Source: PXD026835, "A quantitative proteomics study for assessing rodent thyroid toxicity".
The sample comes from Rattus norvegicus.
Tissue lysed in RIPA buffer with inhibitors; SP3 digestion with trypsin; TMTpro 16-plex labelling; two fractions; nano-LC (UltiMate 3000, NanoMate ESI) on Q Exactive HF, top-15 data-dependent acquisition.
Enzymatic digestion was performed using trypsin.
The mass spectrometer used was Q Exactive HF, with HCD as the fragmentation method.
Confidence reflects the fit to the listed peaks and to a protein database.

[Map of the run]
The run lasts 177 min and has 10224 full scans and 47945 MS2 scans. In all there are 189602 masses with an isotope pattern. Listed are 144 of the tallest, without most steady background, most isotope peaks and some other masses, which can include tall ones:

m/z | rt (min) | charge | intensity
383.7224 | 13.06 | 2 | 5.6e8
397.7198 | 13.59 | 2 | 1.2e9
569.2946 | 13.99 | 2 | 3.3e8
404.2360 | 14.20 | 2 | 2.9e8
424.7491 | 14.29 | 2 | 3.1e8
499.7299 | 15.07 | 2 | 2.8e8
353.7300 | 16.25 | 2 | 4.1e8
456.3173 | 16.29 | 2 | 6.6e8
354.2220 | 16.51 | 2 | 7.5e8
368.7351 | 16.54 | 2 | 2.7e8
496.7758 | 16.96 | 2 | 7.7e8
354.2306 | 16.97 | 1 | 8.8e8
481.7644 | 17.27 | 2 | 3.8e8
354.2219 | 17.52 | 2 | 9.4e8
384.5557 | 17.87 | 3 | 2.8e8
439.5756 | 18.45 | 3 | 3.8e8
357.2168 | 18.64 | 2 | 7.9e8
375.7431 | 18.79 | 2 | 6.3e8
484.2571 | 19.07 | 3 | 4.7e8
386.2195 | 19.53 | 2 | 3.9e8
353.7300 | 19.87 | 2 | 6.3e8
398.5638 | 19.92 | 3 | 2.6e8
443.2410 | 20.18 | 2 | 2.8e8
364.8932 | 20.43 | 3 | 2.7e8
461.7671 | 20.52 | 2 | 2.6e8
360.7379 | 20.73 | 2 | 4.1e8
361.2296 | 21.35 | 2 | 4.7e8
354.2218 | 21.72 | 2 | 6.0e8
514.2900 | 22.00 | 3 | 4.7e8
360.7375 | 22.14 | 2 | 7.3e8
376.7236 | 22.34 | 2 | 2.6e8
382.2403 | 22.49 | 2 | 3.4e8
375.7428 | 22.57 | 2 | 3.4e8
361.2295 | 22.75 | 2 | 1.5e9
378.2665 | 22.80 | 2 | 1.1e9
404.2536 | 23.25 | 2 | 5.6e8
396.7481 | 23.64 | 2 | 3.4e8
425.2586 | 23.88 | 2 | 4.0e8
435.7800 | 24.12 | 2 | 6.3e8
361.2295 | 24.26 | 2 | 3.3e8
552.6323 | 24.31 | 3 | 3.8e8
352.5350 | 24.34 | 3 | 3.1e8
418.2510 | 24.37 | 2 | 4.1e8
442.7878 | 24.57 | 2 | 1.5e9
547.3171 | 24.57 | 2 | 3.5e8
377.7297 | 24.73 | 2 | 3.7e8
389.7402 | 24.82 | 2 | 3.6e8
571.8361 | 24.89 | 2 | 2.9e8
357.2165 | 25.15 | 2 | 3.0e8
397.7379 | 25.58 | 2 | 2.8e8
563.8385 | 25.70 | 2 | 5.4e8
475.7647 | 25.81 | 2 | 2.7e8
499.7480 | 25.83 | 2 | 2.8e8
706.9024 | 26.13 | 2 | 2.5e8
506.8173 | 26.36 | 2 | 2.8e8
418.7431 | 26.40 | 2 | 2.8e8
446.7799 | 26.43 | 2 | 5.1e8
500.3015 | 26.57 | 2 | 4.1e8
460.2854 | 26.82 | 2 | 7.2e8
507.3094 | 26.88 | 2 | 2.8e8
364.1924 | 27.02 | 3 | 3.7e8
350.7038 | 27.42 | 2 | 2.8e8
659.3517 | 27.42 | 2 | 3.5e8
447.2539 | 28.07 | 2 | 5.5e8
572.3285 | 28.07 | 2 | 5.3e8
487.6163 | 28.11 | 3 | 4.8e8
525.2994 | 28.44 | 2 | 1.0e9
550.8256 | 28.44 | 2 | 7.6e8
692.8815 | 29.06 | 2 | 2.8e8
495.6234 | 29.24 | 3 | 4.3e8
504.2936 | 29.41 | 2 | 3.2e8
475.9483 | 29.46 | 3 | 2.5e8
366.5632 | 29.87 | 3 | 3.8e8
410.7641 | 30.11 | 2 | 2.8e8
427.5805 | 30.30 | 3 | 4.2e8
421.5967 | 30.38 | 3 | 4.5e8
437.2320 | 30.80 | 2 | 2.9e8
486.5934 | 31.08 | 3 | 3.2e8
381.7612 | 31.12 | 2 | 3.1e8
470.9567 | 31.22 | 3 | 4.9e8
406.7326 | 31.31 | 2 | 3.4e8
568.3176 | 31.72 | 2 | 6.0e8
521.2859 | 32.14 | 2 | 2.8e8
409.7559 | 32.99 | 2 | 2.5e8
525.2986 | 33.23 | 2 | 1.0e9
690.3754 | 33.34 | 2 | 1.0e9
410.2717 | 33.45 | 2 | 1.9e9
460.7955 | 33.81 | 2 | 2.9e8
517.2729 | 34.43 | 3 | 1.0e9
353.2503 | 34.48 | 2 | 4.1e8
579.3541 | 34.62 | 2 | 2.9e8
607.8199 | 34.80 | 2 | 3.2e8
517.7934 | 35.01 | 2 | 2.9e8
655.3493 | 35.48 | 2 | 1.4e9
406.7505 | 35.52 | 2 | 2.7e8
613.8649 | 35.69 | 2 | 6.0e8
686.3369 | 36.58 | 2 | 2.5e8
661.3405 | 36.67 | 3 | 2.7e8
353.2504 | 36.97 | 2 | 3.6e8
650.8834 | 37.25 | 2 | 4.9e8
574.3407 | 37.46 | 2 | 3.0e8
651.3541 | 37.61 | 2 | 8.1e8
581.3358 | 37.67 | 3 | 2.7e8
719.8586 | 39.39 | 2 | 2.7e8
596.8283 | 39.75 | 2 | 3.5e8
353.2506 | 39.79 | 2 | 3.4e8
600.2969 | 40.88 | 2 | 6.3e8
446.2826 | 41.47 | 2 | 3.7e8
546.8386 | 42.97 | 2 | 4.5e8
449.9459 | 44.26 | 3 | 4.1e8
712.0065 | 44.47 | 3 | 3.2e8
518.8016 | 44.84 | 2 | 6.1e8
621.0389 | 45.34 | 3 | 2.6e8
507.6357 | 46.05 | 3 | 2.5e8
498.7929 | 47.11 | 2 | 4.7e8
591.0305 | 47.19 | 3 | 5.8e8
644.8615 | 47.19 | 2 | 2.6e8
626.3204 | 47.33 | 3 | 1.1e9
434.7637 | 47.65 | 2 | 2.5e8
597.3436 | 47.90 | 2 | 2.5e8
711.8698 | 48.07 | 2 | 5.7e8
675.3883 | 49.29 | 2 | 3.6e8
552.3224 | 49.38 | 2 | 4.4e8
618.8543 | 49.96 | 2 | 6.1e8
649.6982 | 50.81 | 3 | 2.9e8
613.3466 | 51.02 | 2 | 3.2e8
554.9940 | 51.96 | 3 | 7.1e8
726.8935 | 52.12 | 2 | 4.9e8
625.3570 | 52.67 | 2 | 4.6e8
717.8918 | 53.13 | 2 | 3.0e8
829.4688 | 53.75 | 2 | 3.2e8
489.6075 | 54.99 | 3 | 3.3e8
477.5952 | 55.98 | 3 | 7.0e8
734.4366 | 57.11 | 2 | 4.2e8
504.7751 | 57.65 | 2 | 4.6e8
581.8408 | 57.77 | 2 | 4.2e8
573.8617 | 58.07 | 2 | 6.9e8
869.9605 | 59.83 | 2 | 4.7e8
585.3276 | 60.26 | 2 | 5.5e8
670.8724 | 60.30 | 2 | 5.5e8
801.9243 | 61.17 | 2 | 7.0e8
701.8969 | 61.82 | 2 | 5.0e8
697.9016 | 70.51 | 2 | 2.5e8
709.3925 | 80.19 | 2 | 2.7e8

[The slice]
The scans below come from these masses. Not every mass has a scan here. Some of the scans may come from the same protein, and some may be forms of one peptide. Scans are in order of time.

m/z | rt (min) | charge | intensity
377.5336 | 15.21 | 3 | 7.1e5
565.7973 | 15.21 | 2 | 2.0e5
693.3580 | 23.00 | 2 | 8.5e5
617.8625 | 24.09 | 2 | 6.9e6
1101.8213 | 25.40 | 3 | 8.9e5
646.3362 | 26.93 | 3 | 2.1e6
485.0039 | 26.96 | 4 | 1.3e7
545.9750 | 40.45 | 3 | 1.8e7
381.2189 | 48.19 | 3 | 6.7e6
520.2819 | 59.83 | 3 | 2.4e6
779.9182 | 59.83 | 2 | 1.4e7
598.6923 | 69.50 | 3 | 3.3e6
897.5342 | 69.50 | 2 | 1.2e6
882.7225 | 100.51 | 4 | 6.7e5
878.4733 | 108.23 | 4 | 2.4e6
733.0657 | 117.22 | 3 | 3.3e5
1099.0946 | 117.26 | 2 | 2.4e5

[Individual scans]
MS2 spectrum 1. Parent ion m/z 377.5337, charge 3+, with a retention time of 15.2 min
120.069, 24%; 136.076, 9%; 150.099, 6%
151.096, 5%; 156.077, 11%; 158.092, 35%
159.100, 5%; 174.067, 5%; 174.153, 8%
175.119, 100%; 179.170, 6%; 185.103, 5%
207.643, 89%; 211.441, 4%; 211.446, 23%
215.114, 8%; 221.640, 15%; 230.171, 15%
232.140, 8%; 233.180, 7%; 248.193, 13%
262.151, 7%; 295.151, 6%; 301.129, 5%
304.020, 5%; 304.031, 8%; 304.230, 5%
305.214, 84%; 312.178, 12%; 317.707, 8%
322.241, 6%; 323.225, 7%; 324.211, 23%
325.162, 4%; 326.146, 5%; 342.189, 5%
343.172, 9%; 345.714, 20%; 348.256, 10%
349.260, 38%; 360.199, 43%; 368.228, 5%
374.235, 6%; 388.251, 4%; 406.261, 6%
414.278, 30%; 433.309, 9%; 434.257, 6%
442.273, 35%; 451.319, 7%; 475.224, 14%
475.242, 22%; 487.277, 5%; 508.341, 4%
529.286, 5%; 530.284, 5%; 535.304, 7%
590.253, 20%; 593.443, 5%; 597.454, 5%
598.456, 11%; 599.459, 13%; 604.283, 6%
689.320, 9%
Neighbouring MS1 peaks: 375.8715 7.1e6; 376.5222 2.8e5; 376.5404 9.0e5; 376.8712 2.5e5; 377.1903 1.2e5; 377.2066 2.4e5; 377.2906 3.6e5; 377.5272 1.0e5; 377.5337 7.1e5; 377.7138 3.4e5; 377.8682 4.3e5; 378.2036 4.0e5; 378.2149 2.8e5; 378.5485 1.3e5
First choice: [TMTpro]-HVDDQGR - very high
From: Rho GTPase-activating protein 12 (Arhgap12, A0A8I6AN18)
Ions assigned:
120.069, 24% [n/a]; 136.076, 9% [n/a]; 150.099, 6% [n/a]
151.096, 5% [n/a]; 156.077, 11% [n/a]; 158.092, 35% [y1-NH3]
159.100, 5% [n/a]; 174.067, 5% [n/a]; 174.153, 8% [n/a]
175.119, 100% [y1]; 179.170, 6% [n/a]; 185.103, 5% [n/a]
207.643, 89% [n/a]; 211.441, 4% [n/a]; 211.446, 23% [n/a]
215.114, 8% [y2-NH3]; 221.640, 15% [b1++]; 230.171, 15% [n/a]
232.140, 8% [y2]; 233.180, 7% [n/a]; 248.193, 13% [n/a]
262.151, 7% [n/a]; 295.151, 6% [n/a]; 301.129, 5% [n/a]
304.020, 5% [n/a]; 304.031, 8% [n/a]; 304.230, 5% [n/a]
305.214, 84% [whole tag]; 312.178, 12% [n/a]; 317.707, 8% [n/a]
322.241, 6% [n/a]; 323.225, 7% [n/a]; 324.211, 23% [n/a]
325.162, 4% [n/a]; 326.146, 5% [n/a]; 342.189, 5% [y3-H2O]
343.172, 9% [y3-NH3]; 345.714, 20% [n/a]; 348.256, 10% [n/a]
349.260, 38% [n/a]; 360.199, 43% [y3]; 368.228, 5% [n/a]
374.235, 6% [n/a]; 388.251, 4% [n/a]; 406.261, 6% [n/a]
414.278, 30% [a1]; 433.309, 9% [n/a]; 434.257, 6% [n/a]
442.273, 35% [b1]; 451.319, 7% [n/a]; 475.224, 14% [y4]
475.242, 22% [n/a]; 487.277, 5% [n/a]; 508.341, 4% [n/a]
529.286, 5% [n/a]; 530.284, 5% [n/a]; 535.304, 7% [n/a]
590.253, 20% [y5]; 593.443, 5% [n/a]; 597.454, 5% [n/a]
598.456, 11% [n/a]; 599.459, 13% [n/a]; 604.283, 6% [n/a]
689.320, 9% [y6]

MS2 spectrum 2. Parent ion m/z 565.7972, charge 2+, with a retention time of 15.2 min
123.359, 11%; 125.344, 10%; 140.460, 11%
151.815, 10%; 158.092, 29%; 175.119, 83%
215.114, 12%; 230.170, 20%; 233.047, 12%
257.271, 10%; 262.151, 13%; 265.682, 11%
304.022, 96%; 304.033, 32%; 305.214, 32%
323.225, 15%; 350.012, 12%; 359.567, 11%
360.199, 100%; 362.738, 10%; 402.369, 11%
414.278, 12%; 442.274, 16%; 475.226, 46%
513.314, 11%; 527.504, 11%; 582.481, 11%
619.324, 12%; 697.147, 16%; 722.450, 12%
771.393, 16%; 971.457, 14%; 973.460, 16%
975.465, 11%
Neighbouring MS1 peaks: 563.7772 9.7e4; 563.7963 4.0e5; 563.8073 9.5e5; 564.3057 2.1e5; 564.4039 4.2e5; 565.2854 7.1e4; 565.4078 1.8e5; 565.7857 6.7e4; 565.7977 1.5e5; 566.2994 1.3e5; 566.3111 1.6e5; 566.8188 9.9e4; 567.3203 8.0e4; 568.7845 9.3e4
The same neutral mass as scan 1, at another charge and at about the same time. Recurring here: scan 1's b1, y1, y3 and y4.
First choice: [TMTpro]-HVDDQGR - high
From: Rho GTPase-activating protein 12 (Arhgap12, A0A8I6AN18)
Ions assigned:
123.359, 11% [n/a]; 125.344, 10% [n/a]; 140.460, 11% [n/a]
151.815, 10% [n/a]; 158.092, 29% [y1-NH3]; 175.119, 83% [y1]
215.114, 12% [y2-NH3]; 230.170, 20% [n/a]; 233.047, 12% [n/a]
257.271, 10% [n/a]; 262.151, 13% [n/a]; 265.682, 11% [n/a]
304.022, 96% [n/a]; 304.033, 32% [n/a]; 305.214, 32% [whole tag]
323.225, 15% [n/a]; 350.012, 12% [n/a]; 359.567, 11% [n/a]
360.199, 100% [y3]; 362.738, 10% [n/a]; 402.369, 11% [n/a]
414.278, 12% [a1]; 442.274, 16% [b1]; 475.226, 46% [y4]
513.314, 11% [n/a]; 527.504, 11% [n/a]; 582.481, 11% [n/a]
619.324, 12% [n/a]; 697.147, 16% [n/a]; 722.450, 12% [n/a]
771.393, 16% [b4]; 971.457, 14% [n/a]; 973.460, 16% [n/a]
975.465, 11% [n/a]

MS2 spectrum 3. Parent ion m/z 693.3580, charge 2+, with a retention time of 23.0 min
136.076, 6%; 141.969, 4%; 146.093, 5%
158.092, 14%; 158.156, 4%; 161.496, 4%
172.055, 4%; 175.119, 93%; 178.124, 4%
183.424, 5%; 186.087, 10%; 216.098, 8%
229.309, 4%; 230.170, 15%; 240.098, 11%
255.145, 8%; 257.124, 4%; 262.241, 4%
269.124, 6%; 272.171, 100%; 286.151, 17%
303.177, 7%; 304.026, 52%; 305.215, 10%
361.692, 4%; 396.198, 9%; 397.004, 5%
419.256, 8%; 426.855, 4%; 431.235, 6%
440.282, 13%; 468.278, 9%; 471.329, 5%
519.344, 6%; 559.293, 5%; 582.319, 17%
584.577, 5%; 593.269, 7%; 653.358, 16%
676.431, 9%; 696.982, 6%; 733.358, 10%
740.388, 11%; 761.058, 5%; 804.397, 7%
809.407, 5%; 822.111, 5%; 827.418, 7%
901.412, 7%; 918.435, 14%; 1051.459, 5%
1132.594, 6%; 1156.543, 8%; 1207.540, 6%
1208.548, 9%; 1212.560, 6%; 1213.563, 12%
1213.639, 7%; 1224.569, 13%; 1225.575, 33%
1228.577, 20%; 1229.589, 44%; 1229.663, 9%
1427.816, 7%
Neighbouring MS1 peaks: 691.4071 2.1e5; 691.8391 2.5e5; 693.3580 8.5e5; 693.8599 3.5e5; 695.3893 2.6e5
First choice: [TMTpro]-YNASSQQQR - very high
From: Rho GTPase-activating protein 12 (Arhgap12, A0A8I6AN18)
Ions assigned:
136.076, 6% [Imm-Y]; 141.969, 4% [n/a]; 146.093, 5% [n/a]
158.092, 14% [y1-NH3]; 158.156, 4% [n/a]; 161.496, 4% [n/a]
172.055, 4% [n/a]; 175.119, 93% [y1]; 178.124, 4% [n/a]
183.424, 5% [n/a]; 186.087, 10% [n/a]; 216.098, 8% [n/a]
229.309, 4% [n/a]; 230.170, 15% [n/a]; 240.098, 11% [n/a]
255.145, 8% [n/a]; 257.124, 4% [n/a]; 262.241, 4% [n/a]
269.124, 6% [n/a]; 272.171, 100% [n/a]; 286.151, 17% [y2-NH3]
303.177, 7% [y2]; 304.026, 52% [n/a]; 305.215, 10% [whole tag]
361.692, 4% [n/a]; 396.198, 9% [n/a]; 397.004, 5% [n/a]
419.256, 8% [n/a]; 426.855, 4% [n/a]; 431.235, 6% [y3]
440.282, 13% [a1]; 468.278, 9% [b1]; 471.329, 5% [n/a]
519.344, 6% [n/a]; 559.293, 5% [y4]; 582.319, 17% [b2]
584.577, 5% [n/a]; 593.269, 7% [n/a]; 653.358, 16% [b3]
676.431, 9% [n/a]; 696.982, 6% [n/a]; 733.358, 10% [y6]
740.388, 11% [b4]; 761.058, 5% [n/a]; 804.397, 7% [y7]
809.407, 5% [b5-H2O]; 822.111, 5% [n/a]; 827.418, 7% [b5]
901.412, 7% [y8-NH3]; 918.435, 14% [y8]; 1051.459, 5% [n/a]
1132.594, 6% [n/a]; 1156.543, 8% [n/a]; 1207.540, 6% [n/a]
1208.548, 9% [n/a]; 1212.560, 6% [n/a]; 1213.563, 12% [n/a]
1213.639, 7% [n/a]; 1224.569, 13% [n/a]; 1225.575, 33% [n/a]
1228.577, 20% [n/a]; 1229.589, 44% [n/a]; 1229.663, 9% [n/a]
1427.816, 7% [n/a]

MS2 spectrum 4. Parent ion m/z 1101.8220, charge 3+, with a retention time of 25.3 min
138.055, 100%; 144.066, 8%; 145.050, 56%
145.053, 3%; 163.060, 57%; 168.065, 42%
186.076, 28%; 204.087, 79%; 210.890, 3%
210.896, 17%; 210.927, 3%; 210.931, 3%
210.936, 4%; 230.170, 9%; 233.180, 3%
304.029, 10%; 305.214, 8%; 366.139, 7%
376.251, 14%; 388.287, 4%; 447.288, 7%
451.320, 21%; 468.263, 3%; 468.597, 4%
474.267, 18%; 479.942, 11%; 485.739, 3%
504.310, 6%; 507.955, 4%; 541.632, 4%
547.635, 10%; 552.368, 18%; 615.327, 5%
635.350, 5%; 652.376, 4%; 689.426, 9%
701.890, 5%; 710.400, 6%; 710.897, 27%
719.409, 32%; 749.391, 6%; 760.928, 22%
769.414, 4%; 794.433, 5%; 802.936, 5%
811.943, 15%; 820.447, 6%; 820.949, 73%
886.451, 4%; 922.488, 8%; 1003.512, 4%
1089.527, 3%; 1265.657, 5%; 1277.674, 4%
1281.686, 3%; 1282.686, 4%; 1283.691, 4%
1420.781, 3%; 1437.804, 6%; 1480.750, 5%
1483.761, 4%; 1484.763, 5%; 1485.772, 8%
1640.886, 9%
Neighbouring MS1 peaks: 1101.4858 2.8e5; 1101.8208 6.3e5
First choice: [TMTpro]-AAGMN[Glycan:HexNAc2Hex9]HTK[TMTpro] at M+1 - high
From: Protein sel-1 homolog 1 (Sel1l, Q80Z70)
Ions assigned:
138.055, 100% [HexNAc fragment]; 144.066, 8% [HexNAc fragment]; 145.050, 56% [n/a]
145.053, 3% [n/a]; 163.060, 57% [n/a]; 168.065, 42% [HexNAc-2H2O]
186.076, 28% [HexNAc-H2O]; 204.087, 79% [HexNAc]; 210.890, 3% [n/a]
210.896, 17% [n/a]; 210.927, 3% [n/a]; 210.931, 3% [n/a]
210.936, 4% [n/a]; 230.170, 9% [n/a]; 233.180, 3% [n/a]
304.029, 10% [n/a]; 305.214, 8% [whole tag]; 366.139, 7% [HexHexNAc]
376.251, 14% [b1]; 388.287, 4% [n/a]; 447.288, 7% [b2]
451.320, 21% [y1]; 468.263, 3% [n/a]; 468.597, 4% [n/a]
474.267, 18% [n/a]; 479.942, 11% [Y0+++]; 485.739, 3% [b7-NH3++]
504.310, 6% [b3]; 507.955, 4% [n/a]; 541.632, 4% [n/a]
547.635, 10% [Y1+++]; 552.368, 18% [y2]; 615.327, 5% [Y2+++]
635.350, 5% [b4]; 652.376, 4% [n/a]; 689.426, 9% [y3]
701.890, 5% [n/a]; 710.400, 6% [n/a]; 710.897, 27% [n/a]
719.409, 32% [Y0++]; 749.391, 6% [b5]; 760.928, 22% [n/a]
769.414, 4% [n/a]; 794.433, 5% [n/a]; 802.936, 5% [n/a]
811.943, 15% [n/a]; 820.447, 6% [n/a]; 820.949, 73% [Y1++]
886.451, 4% [b6]; 922.488, 8% [Y2++]; 1003.512, 4% [Y3++]
1089.527, 3% [n/a]; 1265.657, 5% [n/a]; 1277.674, 4% [n/a]
1281.686, 3% [n/a]; 1282.686, 4% [n/a]; 1283.691, 4% [n/a]
1420.781, 3% [n/a]; 1437.804, 6% [Y0]; 1480.750, 5% [n/a]
1483.761, 4% [n/a]; 1484.763, 5% [n/a]; 1485.772, 8% [n/a]
1640.886, 9% [Y1]

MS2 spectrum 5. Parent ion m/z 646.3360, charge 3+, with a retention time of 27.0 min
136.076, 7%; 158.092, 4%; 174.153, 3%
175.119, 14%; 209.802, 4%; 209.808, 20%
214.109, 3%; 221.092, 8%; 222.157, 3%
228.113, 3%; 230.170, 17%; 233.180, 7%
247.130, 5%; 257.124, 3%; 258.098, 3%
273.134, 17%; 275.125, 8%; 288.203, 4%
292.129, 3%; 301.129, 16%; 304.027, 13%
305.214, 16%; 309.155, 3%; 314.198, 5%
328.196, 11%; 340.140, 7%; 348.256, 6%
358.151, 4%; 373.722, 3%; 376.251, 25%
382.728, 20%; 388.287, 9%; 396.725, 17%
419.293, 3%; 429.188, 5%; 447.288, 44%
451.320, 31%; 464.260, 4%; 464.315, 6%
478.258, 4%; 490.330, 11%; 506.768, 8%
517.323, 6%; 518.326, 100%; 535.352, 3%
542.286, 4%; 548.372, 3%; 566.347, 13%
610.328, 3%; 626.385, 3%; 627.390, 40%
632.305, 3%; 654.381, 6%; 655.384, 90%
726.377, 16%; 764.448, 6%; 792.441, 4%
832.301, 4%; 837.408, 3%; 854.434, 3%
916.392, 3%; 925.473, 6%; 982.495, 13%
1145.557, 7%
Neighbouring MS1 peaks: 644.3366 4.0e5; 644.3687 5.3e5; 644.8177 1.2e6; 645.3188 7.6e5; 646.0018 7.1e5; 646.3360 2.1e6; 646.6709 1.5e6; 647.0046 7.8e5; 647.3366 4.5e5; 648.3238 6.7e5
First choice: [TMTpro]-AAAHHYGAQC[Carbamidomethyl]DK[TMTpro] - very high
From: NADH dehydrogenase [ubiquinone] 1 alpha subcomplex subunit 8 (Ndufa8, F7EXQ7)
Ions assigned:
136.076, 7% [Imm-Y]; 158.092, 4% [n/a]; 174.153, 3% [n/a]
175.119, 14% [n/a]; 209.802, 4% [n/a]; 209.808, 20% [n/a]
214.109, 3% [n/a]; 221.092, 8% [int YG]; 222.157, 3% [n/a]
228.113, 3% [n/a]; 230.170, 17% [n/a]; 233.180, 7% [n/a]
247.130, 5% [int HH-CO]; 257.124, 3% [int GAQ]; 258.098, 3% [n/a]
273.134, 17% [int HY-CO]; 275.125, 8% [int HH]; 288.203, 4% [n/a]
292.129, 3% [int YGA]; 301.129, 16% [int HY]; 304.027, 13% [n/a]
305.214, 16% [whole tag]; 309.155, 3% [n/a]; 314.198, 5% [n/a]
328.196, 11% [b4++]; 340.140, 7% [n/a]; 348.256, 6% [a1]
358.151, 4% [int HYG]; 373.722, 3% [n/a]; 376.251, 25% [b1]
382.728, 20% [n/a]; 388.287, 9% [n/a]; 396.725, 17% [b5++]
419.293, 3% [a2]; 429.188, 5% [int HYGA]; 447.288, 44% [b2]
451.320, 31% [y1]; 464.260, 4% [n/a]; 464.315, 6% [n/a]
478.258, 4% [b6++]; 490.330, 11% [a3]; 506.768, 8% [b7++]
517.323, 6% [n/a]; 518.326, 100% [b3]; 535.352, 3% [n/a]
542.286, 4% [b8++]; 548.372, 3% [n/a]; 566.347, 13% [y2]
610.328, 3% [n/a]; 626.385, 3% [n/a]; 627.390, 40% [a4]
632.305, 3% [n/a]; 654.381, 6% [n/a]; 655.384, 90% [b4]
726.377, 16% [y3]; 764.448, 6% [a5]; 792.441, 4% [b5]
832.301, 4% [n/a]; 837.408, 3% [y4-NH3]; 854.434, 3% [y4]
916.392, 3% [n/a]; 925.473, 6% [y5]; 982.495, 13% [y6]
1145.557, 7% [y7]

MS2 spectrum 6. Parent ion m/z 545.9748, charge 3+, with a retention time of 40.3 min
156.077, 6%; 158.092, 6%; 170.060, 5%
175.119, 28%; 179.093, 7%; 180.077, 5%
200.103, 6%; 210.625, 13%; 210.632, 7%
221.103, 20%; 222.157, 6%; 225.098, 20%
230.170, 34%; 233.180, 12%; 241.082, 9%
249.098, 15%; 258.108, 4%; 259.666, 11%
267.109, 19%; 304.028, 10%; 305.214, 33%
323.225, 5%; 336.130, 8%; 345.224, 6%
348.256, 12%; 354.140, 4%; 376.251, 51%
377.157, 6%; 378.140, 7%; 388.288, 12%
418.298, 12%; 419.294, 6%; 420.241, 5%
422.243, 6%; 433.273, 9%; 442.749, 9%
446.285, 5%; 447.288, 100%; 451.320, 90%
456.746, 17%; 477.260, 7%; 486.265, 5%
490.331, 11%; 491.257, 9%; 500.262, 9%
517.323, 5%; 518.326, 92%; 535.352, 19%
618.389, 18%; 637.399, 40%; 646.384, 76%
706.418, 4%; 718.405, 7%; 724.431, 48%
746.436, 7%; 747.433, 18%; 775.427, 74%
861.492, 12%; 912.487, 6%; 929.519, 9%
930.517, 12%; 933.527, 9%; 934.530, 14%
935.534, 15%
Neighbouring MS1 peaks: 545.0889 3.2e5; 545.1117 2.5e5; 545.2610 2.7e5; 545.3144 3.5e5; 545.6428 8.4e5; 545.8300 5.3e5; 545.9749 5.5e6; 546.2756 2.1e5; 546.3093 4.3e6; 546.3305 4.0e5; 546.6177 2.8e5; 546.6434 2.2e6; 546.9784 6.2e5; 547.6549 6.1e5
First choice: [TMTpro]-AAAQEHSWK[TMTpro] - very high
From: Bile acid-CoA:amino acid N-acyltransferase (Baat, Q63276)
Ions assigned:
156.077, 6% [n/a]; 158.092, 6% [n/a]; 170.060, 5% [n/a]
175.119, 28% [n/a]; 179.093, 7% [n/a]; 180.077, 5% [n/a]
200.103, 6% [int AQ]; 210.625, 13% [n/a]; 210.632, 7% [n/a]
221.103, 20% [n/a]; 222.157, 6% [n/a]; 225.098, 20% [int HS]
230.170, 34% [n/a]; 233.180, 12% [n/a]; 241.082, 9% [n/a]
249.098, 15% [int EH-H2O]; 258.108, 4% [int QE]; 259.666, 11% [n/a]
267.109, 19% [int EH]; 304.028, 10% [n/a]; 305.214, 33% [whole tag]
323.225, 5% [n/a]; 336.130, 8% [int EHS-H2O]; 345.224, 6% [n/a]
348.256, 12% [a1]; 354.140, 4% [int EHS]; 376.251, 51% [b1]
377.157, 6% [n/a]; 378.140, 7% [n/a]; 388.288, 12% [n/a]
418.298, 12% [n/a]; 419.294, 6% [a2]; 420.241, 5% [n/a]
422.243, 6% [y4-H2O++]; 433.273, 9% [n/a]; 442.749, 9% [n/a]
446.285, 5% [n/a]; 447.288, 100% [b2]; 451.320, 90% [y1]
456.746, 17% [b6++]; 477.260, 7% [n/a]; 486.265, 5% [n/a]
490.331, 11% [a3]; 491.257, 9% [b7-H2O++]; 500.262, 9% [b7++]
517.323, 5% [n/a]; 518.326, 92% [b3]; 535.352, 19% [n/a]
618.389, 18% [a4]; 637.399, 40% [y2]; 646.384, 76% [b4]
706.418, 4% [y3-H2O]; 718.405, 7% [n/a]; 724.431, 48% [y3]
746.436, 7% [n/a]; 747.433, 18% [a5]; 775.427, 74% [b5]
861.492, 12% [y4]; 912.487, 6% [b6]; 929.519, 9% [n/a]
930.517, 12% [n/a]; 933.527, 9% [n/a]; 934.530, 14% [n/a]
935.534, 15% [n/a]

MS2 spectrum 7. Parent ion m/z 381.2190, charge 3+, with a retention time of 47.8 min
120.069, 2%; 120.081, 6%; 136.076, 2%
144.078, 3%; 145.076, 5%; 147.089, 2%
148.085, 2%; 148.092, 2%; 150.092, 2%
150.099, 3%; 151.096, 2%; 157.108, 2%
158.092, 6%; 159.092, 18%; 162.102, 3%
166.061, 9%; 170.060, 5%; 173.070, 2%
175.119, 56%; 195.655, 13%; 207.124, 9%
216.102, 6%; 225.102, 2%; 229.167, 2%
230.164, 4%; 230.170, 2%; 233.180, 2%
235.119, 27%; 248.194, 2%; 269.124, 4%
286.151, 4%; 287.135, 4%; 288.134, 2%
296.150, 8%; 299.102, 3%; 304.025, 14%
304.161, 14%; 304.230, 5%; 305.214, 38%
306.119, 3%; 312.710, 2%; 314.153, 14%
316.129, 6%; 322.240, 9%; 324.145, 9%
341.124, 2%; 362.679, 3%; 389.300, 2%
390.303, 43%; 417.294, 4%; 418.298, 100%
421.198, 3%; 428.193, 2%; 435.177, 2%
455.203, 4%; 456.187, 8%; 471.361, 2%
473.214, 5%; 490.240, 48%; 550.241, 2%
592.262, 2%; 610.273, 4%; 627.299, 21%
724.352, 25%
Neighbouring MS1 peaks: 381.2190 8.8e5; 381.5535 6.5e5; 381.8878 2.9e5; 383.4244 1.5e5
First choice: [TMTpro]-IPHPSMR - moderate
From: RUNX family transcription factor 2 (Runx2, A0ABK0M4R9), if the peptide is right
Ions assigned:
120.069, 2% [n/a]; 120.081, 6% [n/a]; 136.076, 2% [n/a]
144.078, 3% [n/a]; 145.076, 5% [n/a]; 147.089, 2% [n/a]
148.085, 2% [n/a]; 148.092, 2% [n/a]; 150.092, 2% [n/a]
150.099, 3% [n/a]; 151.096, 2% [n/a]; 157.108, 2% [y1-H2O]
158.092, 6% [y1-NH3]; 159.092, 18% [n/a]; 162.102, 3% [n/a]
166.061, 9% [n/a]; 170.060, 5% [n/a]; 173.070, 2% [n/a]
175.119, 56% [y1]; 195.655, 13% [n/a]; 207.124, 9% [int PH-CO]
216.102, 6% [n/a]; 225.102, 2% [n/a]; 229.167, 2% [n/a]
230.164, 4% [n/a]; 230.170, 2% [n/a]; 233.180, 2% [n/a]
235.119, 27% [int PH]; 248.194, 2% [n/a]; 269.124, 4% [n/a]
286.151, 4% [n/a]; 287.135, 4% [n/a]; 288.134, 2% [n/a]
296.150, 8% [n/a]; 299.102, 3% [n/a]; 304.025, 14% [n/a]
304.161, 14% [n/a]; 304.230, 5% [n/a]; 305.214, 38% [whole tag]
306.119, 3% [n/a]; 312.710, 2% [n/a]; 314.153, 14% [y5++]
316.129, 6% [int PSM]; 322.240, 9% [n/a]; 324.145, 9% [n/a]
341.124, 2% [n/a]; 362.679, 3% [y6++]; 389.300, 2% [n/a]
390.303, 43% [a1]; 417.294, 4% [n/a]; 418.298, 100% [b1]
421.198, 3% [n/a]; 428.193, 2% [n/a]; 435.177, 2% [n/a]
455.203, 4% [n/a]; 456.187, 8% [n/a]; 471.361, 2% [n/a]
473.214, 5% [y4-NH3]; 490.240, 48% [y4]; 550.241, 2% [int PHPSM]
592.262, 2% [n/a]; 610.273, 4% [y5-NH3]; 627.299, 21% [y5]
724.352, 25% [y6]

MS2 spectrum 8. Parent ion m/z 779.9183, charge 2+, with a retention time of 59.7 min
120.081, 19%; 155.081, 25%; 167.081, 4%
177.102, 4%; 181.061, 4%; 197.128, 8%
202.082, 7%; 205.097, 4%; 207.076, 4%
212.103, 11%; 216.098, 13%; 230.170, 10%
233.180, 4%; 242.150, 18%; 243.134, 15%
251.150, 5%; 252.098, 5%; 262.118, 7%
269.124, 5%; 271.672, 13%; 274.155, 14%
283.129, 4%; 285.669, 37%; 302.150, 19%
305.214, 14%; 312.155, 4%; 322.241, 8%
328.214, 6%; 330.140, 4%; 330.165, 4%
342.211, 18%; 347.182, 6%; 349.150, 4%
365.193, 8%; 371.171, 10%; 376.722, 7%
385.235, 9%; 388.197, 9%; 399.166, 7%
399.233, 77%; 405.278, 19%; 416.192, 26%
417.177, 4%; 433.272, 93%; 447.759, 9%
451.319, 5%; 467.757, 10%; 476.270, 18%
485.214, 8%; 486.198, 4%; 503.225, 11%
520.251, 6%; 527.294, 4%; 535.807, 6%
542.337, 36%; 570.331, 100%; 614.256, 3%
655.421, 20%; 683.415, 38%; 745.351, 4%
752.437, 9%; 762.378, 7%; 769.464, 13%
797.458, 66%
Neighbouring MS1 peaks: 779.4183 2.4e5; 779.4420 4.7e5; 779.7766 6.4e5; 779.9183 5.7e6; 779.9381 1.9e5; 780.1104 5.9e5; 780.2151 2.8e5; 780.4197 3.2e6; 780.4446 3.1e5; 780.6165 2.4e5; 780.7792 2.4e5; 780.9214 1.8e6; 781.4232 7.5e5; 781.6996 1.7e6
First choice: [TMTpro]-QHLNPGFNSQL - very high
From: Bile acid-CoA:amino acid N-acyltransferase (Baat, Q63276)
Ions assigned:
120.081, 19% [Imm-F]; 155.081, 25% [int PG]; 167.081, 4% [n/a]
177.102, 4% [int GF-CO]; 181.061, 4% [n/a]; 197.128, 8% [n/a]
202.082, 7% [int NS]; 205.097, 4% [int GF]; 207.076, 4% [n/a]
212.103, 11% [int NP]; 216.098, 13% [int SQ]; 230.170, 10% [n/a]
233.180, 4% [n/a]; 242.150, 18% [y2-H2O]; 243.134, 15% [y2-NH3]
251.150, 5% [int HL]; 252.098, 5% [n/a]; 262.118, 7% [int FN]
269.124, 5% [int NPG]; 271.672, 13% [n/a]; 274.155, 14% [n/a]
283.129, 4% [n/a]; 285.669, 37% [n/a]; 302.150, 19% [int PGF]
305.214, 14% [whole tag]; 312.155, 4% [n/a]; 322.241, 8% [n/a]
328.214, 6% [n/a]; 330.140, 4% [int NSQ]; 330.165, 4% [y3-NH3]
342.211, 18% [n/a]; 347.182, 6% [n/a]; 349.150, 4% [int FNS]
365.193, 8% [int HLN]; 371.171, 10% [n/a]; 376.722, 7% [n/a]
385.235, 9% [n/a]; 388.197, 9% [n/a]; 399.166, 7% [n/a]
399.233, 77% [n/a]; 405.278, 19% [a1]; 416.192, 26% [int NPGF]
417.177, 4% [n/a]; 433.272, 93% [b1]; 447.759, 9% [b5++]
451.319, 5% [n/a]; 467.757, 10% [b6-NH3++]; 476.270, 18% [b6++]
485.214, 8% [n/a]; 486.198, 4% [n/a]; 503.225, 11% [int PGFNS]
520.251, 6% [n/a]; 527.294, 4% [n/a]; 535.807, 6% [n/a]
542.337, 36% [a2]; 570.331, 100% [b2]; 614.256, 3% [n/a]
655.421, 20% [a3]; 683.415, 38% [b3]; 745.351, 4% [y7-NH3]
752.437, 9% [n/a]; 762.378, 7% [y7]; 769.464, 13% [a4]
797.458, 66% [b4]

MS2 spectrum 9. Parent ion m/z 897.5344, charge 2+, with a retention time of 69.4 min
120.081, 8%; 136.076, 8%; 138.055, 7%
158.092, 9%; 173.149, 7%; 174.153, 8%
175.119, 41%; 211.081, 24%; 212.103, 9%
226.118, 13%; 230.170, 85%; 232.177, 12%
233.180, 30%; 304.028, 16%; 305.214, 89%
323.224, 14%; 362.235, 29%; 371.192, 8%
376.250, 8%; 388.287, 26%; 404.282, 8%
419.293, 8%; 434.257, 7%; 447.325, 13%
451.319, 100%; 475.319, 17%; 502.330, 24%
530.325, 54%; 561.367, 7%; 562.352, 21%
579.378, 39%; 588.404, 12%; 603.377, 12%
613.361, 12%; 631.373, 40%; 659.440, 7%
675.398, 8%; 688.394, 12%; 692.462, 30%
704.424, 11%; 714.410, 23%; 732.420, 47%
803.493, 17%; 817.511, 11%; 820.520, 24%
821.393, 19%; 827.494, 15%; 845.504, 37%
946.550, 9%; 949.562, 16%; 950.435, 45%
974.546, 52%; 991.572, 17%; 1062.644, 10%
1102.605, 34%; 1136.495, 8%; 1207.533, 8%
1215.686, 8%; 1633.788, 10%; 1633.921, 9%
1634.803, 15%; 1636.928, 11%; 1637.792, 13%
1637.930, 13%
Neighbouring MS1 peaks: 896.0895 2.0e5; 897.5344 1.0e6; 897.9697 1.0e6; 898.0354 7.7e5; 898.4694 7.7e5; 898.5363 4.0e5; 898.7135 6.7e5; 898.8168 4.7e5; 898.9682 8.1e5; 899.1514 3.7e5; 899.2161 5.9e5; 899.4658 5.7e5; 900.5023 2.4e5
First choice: [TMTpro]-PQTTLEQLQK[TMTpro] - high
From: a variant or close relative of 3-ketoacyl-CoA thiolase, mitochondrial (Acaa2, P13437)
Ions assigned:
120.081, 8% [n/a]; 136.076, 8% [n/a]; 138.055, 7% [n/a]
158.092, 9% [n/a]; 173.149, 7% [n/a]; 174.153, 8% [n/a]
175.119, 41% [n/a]; 211.081, 24% [n/a]; 212.103, 9% [n/a]
226.118, 13% [n/a]; 230.170, 85% [n/a]; 232.177, 12% [n/a]
233.180, 30% [n/a]; 304.028, 16% [n/a]; 305.214, 89% [whole tag]
323.224, 14% [n/a]; 362.235, 29% [n/a]; 371.192, 8% [int LEQ]
376.250, 8% [n/a]; 388.287, 26% [n/a]; 404.282, 8% [n/a]
419.293, 8% [n/a]; 434.257, 7% [n/a]; 447.325, 13% [n/a]
451.319, 100% [y1]; 475.319, 17% [n/a]; 502.330, 24% [a2]
530.325, 54% [b2]; 561.367, 7% [y2-H2O]; 562.352, 21% [y2-NH3]
579.378, 39% [y2]; 588.404, 12% [n/a]; 603.377, 12% [a3]
613.361, 12% [b3-H2O]; 631.373, 40% [b3]; 659.440, 7% [n/a]
675.398, 8% [n/a]; 688.394, 12% [y9-NH3++]; 692.462, 30% [y3]
704.424, 11% [a4]; 714.410, 23% [b4-H2O]; 732.420, 47% [b4]
803.493, 17% [y4-NH3]; 817.511, 11% [a5]; 820.520, 24% [y4]
821.393, 19% [n/a]; 827.494, 15% [b5-H2O]; 845.504, 37% [b5]
946.550, 9% [a6]; 949.562, 16% [y5]; 950.435, 45% [n/a]
974.546, 52% [b6]; 991.572, 17% [n/a]; 1062.644, 10% [y6]
1102.605, 34% [b7]; 1136.495, 8% [n/a]; 1207.533, 8% [n/a]
1215.686, 8% [b8]; 1633.788, 10% [n/a]; 1633.921, 9% [n/a]
1634.803, 15% [n/a]; 1636.928, 11% [n/a]; 1637.792, 13% [n/a]
1637.930, 13% [n/a]

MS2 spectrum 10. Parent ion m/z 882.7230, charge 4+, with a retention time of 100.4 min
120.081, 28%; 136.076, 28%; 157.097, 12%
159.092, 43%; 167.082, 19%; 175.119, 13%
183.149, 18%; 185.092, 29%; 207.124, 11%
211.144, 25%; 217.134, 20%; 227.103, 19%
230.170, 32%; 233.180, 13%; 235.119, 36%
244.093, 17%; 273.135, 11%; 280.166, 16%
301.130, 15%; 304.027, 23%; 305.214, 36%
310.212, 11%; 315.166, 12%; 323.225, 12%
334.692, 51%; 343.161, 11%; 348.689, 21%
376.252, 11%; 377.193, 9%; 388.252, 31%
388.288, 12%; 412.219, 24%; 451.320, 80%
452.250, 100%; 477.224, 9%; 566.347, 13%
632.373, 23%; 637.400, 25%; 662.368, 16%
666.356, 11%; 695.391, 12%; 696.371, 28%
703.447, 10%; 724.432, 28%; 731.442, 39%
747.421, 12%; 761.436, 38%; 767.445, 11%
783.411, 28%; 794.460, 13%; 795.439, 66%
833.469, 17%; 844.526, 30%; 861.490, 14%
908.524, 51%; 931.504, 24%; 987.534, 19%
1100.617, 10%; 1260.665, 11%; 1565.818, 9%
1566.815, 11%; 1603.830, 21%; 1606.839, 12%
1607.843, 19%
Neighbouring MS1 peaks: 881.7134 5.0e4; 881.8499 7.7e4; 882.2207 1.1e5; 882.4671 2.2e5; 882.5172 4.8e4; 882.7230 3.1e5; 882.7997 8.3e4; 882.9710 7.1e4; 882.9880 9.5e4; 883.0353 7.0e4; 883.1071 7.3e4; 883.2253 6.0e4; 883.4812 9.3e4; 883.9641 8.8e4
First choice: [TMTpro]-M[Oxidation]PFVIPSINWGGEVIPHAAAQEHSWK[TMTpro] at M+2 - high
From: Bile acid-CoA:amino acid N-acyltransferase (Baat, Q63276)
Ions assigned:
120.081, 28% [Imm-F]; 136.076, 28% [n/a]; 157.097, 12% [n/a]
159.092, 43% [Imm-W]; 167.082, 19% [n/a]; 175.119, 13% [n/a]
183.149, 18% [n/a]; 185.092, 29% [n/a]; 207.124, 11% [n/a]
211.144, 25% [n/a]; 217.134, 20% [n/a]; 227.103, 19% [n/a]
230.170, 32% [n/a]; 233.180, 13% [n/a]; 235.119, 36% [n/a]
244.093, 17% [int GGE]; 273.135, 11% [n/a]; 280.166, 16% [n/a]
301.130, 15% [int WGG]; 304.027, 23% [n/a]; 305.214, 36% [whole tag]
310.212, 11% [int VIP]; 315.166, 12% [int SIN]; 323.225, 12% [n/a]
334.692, 51% [n/a]; 343.161, 11% [int GGEV]; 348.689, 21% [n/a]
376.252, 11% [n/a]; 377.193, 9% [int PHAA]; 388.252, 31% [n/a]
388.288, 12% [n/a]; 412.219, 24% [int PSIN]; 451.320, 80% [y1]
452.250, 100% [b1]; 477.224, 9% [n/a]; 566.347, 13% [n/a]
632.373, 23% [b3-CH4SO]; 637.400, 25% [y2]; 662.368, 16% [n/a]
666.356, 11% [y9++]; 695.391, 12% [n/a]; 696.371, 28% [b3]
703.447, 10% [n/a]; 724.432, 28% [y3]; 731.442, 39% [b4-CH4SO]
747.421, 12% [n/a]; 761.436, 38% [n/a]; 767.445, 11% [a4]
783.411, 28% [y11++]; 794.460, 13% [n/a]; 795.439, 66% [b4]
833.469, 17% [n/a]; 844.526, 30% [b5-CH4SO]; 861.490, 14% [y4]
908.524, 51% [b5]; 931.504, 24% [n/a]; 987.534, 19% [n/a]
1100.617, 10% [n/a]; 1260.665, 11% [y8]; 1565.818, 9% [y11]
1566.815, 11% [y11 isotope]; 1603.830, 21% [n/a]; 1606.839, 12% [n/a]
1607.843, 19% [n/a]

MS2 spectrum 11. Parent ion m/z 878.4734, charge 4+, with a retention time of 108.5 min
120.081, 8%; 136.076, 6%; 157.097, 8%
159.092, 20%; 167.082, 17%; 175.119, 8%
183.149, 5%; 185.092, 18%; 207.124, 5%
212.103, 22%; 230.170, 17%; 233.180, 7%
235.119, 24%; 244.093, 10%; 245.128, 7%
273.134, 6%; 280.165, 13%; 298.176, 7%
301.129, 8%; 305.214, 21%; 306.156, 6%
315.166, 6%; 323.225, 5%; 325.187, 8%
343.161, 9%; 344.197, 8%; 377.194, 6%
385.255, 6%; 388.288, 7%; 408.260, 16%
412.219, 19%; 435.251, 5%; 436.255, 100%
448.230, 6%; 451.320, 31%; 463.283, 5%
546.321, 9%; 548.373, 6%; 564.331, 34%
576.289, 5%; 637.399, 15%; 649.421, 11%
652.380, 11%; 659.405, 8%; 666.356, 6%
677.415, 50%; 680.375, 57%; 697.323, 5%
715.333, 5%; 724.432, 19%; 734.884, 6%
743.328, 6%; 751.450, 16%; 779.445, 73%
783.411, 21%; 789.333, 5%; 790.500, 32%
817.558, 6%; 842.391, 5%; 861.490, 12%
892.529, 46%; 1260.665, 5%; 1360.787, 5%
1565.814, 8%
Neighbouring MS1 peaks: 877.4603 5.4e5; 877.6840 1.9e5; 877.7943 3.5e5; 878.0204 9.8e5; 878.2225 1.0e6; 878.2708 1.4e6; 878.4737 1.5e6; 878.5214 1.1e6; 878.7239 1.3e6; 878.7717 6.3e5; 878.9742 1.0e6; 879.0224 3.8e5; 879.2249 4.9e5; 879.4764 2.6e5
First choice: [TMTpro]-MPFVIPSINWGGEVIPHAAAQEHSWK[TMTpro] at M+1 - high
From: Bile acid-CoA:amino acid N-acyltransferase (Baat, Q63276)
Ions assigned:
120.081, 8% [Imm-F]; 136.076, 6% [n/a]; 157.097, 8% [int PS-CO]
159.092, 20% [Imm-W]; 167.082, 17% [int PS-H2O]; 175.119, 8% [n/a]
183.149, 5% [n/a]; 185.092, 18% [int PS]; 207.124, 5% [int PH-CO]
212.103, 22% [n/a]; 230.170, 17% [n/a]; 233.180, 7% [n/a]
235.119, 24% [int PH]; 244.093, 10% [int GGE]; 245.128, 7% [int PF]
273.134, 6% [int NW-CO]; 280.165, 13% [int IPS-H2O]; 298.176, 7% [int IPS]
301.129, 8% [int NW]; 305.214, 21% [whole tag]; 306.156, 6% [int PHA]
315.166, 6% [int SIN]; 323.225, 5% [n/a]; 325.187, 8% [n/a]
343.161, 9% [int GGEV]; 344.197, 8% [int PFV]; 377.194, 6% [int PHAA]
385.255, 6% [n/a]; 388.288, 7% [n/a]; 408.260, 16% [a1]
412.219, 19% [int PSIN]; 435.251, 5% [n/a]; 436.255, 100% [b1]
448.230, 6% [int PHAAA]; 451.320, 31% [y1]; 463.283, 5% [n/a]
546.321, 9% [n/a]; 548.373, 6% [n/a]; 564.331, 34% [n/a]
576.289, 5% [int PHAAAQ]; 637.399, 15% [y2]; 649.421, 11% [n/a]
652.380, 11% [a3]; 659.405, 8% [n/a]; 666.356, 6% [y9++]
677.415, 50% [n/a]; 680.375, 57% [b3]; 697.323, 5% [n/a]
715.333, 5% [n/a]; 724.432, 19% [y3]; 734.884, 6% [y10++]
743.328, 6% [n/a]; 751.450, 16% [a4]; 779.445, 73% [b4]
783.411, 21% [y11++]; 789.333, 5% [n/a]; 790.500, 32% [n/a]
817.558, 6% [n/a]; 842.391, 5% [n/a]; 861.490, 12% [y4]
892.529, 46% [b5]; 1260.665, 5% [y8]; 1360.787, 5% [n/a]
1565.814, 8% [y11]

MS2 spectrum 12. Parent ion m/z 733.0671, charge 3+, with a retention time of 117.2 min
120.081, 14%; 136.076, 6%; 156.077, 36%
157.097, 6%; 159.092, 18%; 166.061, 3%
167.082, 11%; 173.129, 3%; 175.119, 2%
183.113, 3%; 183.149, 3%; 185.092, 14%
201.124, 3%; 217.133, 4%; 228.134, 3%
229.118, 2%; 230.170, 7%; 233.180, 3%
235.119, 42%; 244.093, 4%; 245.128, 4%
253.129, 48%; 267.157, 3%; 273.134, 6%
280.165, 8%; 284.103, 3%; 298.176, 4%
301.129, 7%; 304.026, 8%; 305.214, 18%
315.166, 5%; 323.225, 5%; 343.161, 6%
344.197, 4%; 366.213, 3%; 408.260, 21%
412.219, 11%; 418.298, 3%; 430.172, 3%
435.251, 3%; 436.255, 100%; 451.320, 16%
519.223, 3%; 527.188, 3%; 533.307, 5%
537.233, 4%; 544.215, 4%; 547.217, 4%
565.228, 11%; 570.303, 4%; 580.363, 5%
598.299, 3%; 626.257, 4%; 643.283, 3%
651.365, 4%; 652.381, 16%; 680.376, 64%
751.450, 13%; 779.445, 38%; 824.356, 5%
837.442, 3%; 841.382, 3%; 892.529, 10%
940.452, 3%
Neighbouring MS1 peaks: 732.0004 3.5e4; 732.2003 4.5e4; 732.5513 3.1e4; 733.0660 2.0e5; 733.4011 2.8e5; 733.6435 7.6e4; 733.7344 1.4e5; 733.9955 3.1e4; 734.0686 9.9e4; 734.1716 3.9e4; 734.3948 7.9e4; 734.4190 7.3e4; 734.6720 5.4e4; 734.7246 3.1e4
First choice: [TMTpro]-MPFVIPSINWGGEVIPH - very high
From: Bile acid-CoA:amino acid N-acyltransferase (Baat, Q63276)
Ions assigned:
120.081, 14% [Imm-F]; 136.076, 6% [n/a]; 156.077, 36% [y1]
157.097, 6% [int PS-CO]; 159.092, 18% [Imm-W]; 166.061, 3% [n/a]
167.082, 11% [int PS-H2O]; 173.129, 3% [int SI-CO]; 175.119, 2% [n/a]
183.113, 3% [int SI-H2O]; 183.149, 3% [n/a]; 185.092, 14% [int PS]
201.124, 3% [int SI]; 217.133, 4% [int PF-CO]; 228.134, 3% [int IN]
229.118, 2% [int EV]; 230.170, 7% [n/a]; 233.180, 3% [n/a]
235.119, 42% [y2-H2O]; 244.093, 4% [int GGE]; 245.128, 4% [int PF]
253.129, 48% [y2]; 267.157, 3% [n/a]; 273.134, 6% [int NW-CO]
280.165, 8% [int IPS-H2O]; 284.103, 3% [n/a]; 298.176, 4% [int IPS]
301.129, 7% [int NW]; 304.026, 8% [n/a]; 305.214, 18% [whole tag]
315.166, 5% [int SIN]; 323.225, 5% [n/a]; 343.161, 6% [int GGEV]
344.197, 4% [int PFV]; 366.213, 3% [y3]; 408.260, 21% [a1]
412.219, 11% [int PSIN]; 418.298, 3% [n/a]; 430.172, 3% [int WGGE]
435.251, 3% [n/a]; 436.255, 100% [b1]; 451.320, 16% [n/a]
519.223, 3% [n/a]; 527.188, 3% [n/a]; 533.307, 5% [b2]
537.233, 4% [n/a]; 544.215, 4% [n/a]; 547.217, 4% [n/a]
565.228, 11% [n/a]; 570.303, 4% [n/a]; 580.363, 5% [n/a]
598.299, 3% [int PSINW]; 626.257, 4% [n/a]; 643.283, 3% [n/a]
651.365, 4% [n/a]; 652.381, 16% [a3]; 680.376, 64% [b3]
751.450, 13% [a4]; 779.445, 38% [b4]; 824.356, 5% [n/a]
837.442, 3% [n/a]; 841.382, 3% [n/a]; 892.529, 10% [b5]
940.452, 3% [n/a]

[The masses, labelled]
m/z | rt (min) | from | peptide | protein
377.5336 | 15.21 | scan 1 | [TMTpro]-HVDDQGR | Arhgap12
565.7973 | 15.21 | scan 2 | [TMTpro]-HVDDQGR | Arhgap12
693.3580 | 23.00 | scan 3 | [TMTpro]-YNASSQQQR | Arhgap12
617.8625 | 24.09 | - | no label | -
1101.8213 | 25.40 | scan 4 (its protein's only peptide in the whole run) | [TMTpro]-AAGMN[Glycan:HexNAc2Hex9]HTK[TMTpro] at M+1 | Sel1l (rests on one peptide)
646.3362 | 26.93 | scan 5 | [TMTpro]-AAAHHYGAQC[Carbamidomethyl]DK[TMTpro] | Ndufa8
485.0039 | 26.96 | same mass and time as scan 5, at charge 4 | [TMTpro]-AAAHHYGAQC[Carbamidomethyl]DK[TMTpro] | Ndufa8
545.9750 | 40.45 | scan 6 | [TMTpro]-AAAQEHSWK[TMTpro] | Baat
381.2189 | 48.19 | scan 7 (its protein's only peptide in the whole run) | [TMTpro]-IPHPSMR (uncertain) | Runx2, if the peptide is right (rests on one peptide)
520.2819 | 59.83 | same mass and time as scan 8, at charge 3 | [TMTpro]-QHLNPGFNSQL | Baat
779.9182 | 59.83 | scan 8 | [TMTpro]-QHLNPGFNSQL | Baat
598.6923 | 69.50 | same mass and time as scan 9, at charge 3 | [TMTpro]-PQTTLEQLQK[TMTpro] | a variant or close relative of Acaa2
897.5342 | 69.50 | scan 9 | [TMTpro]-PQTTLEQLQK[TMTpro] | a variant or close relative of Acaa2
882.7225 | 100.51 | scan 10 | [TMTpro]-M[Oxidation]PFVIPSINWGGEVIPHAAAQEHSWK[TMTpro] at M+2 | Baat
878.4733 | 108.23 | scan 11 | [TMTpro]-MPFVIPSINWGGEVIPHAAAQEHSWK[TMTpro] at M+1 | Baat
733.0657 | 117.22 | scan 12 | [TMTpro]-MPFVIPSINWGGEVIPH | Baat
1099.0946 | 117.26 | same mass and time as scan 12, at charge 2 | [TMTpro]-MPFVIPSINWGGEVIPH | Baat

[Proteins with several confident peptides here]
- Scans 1, 2 and 3: 2 peptides of Rho GTPase-activating protein 12 (Arhgap12, A0A8I6AN18). These scans cover residues 364-370 and 388-396 of its 843 residues.
- Scans 6, 8, 10, 11 and 12: 4 peptides of Bile acid-CoA:amino acid N-acyltransferase (Baat, Q63276). These scans cover residues 377-402 and 410-420 of its 420 residues.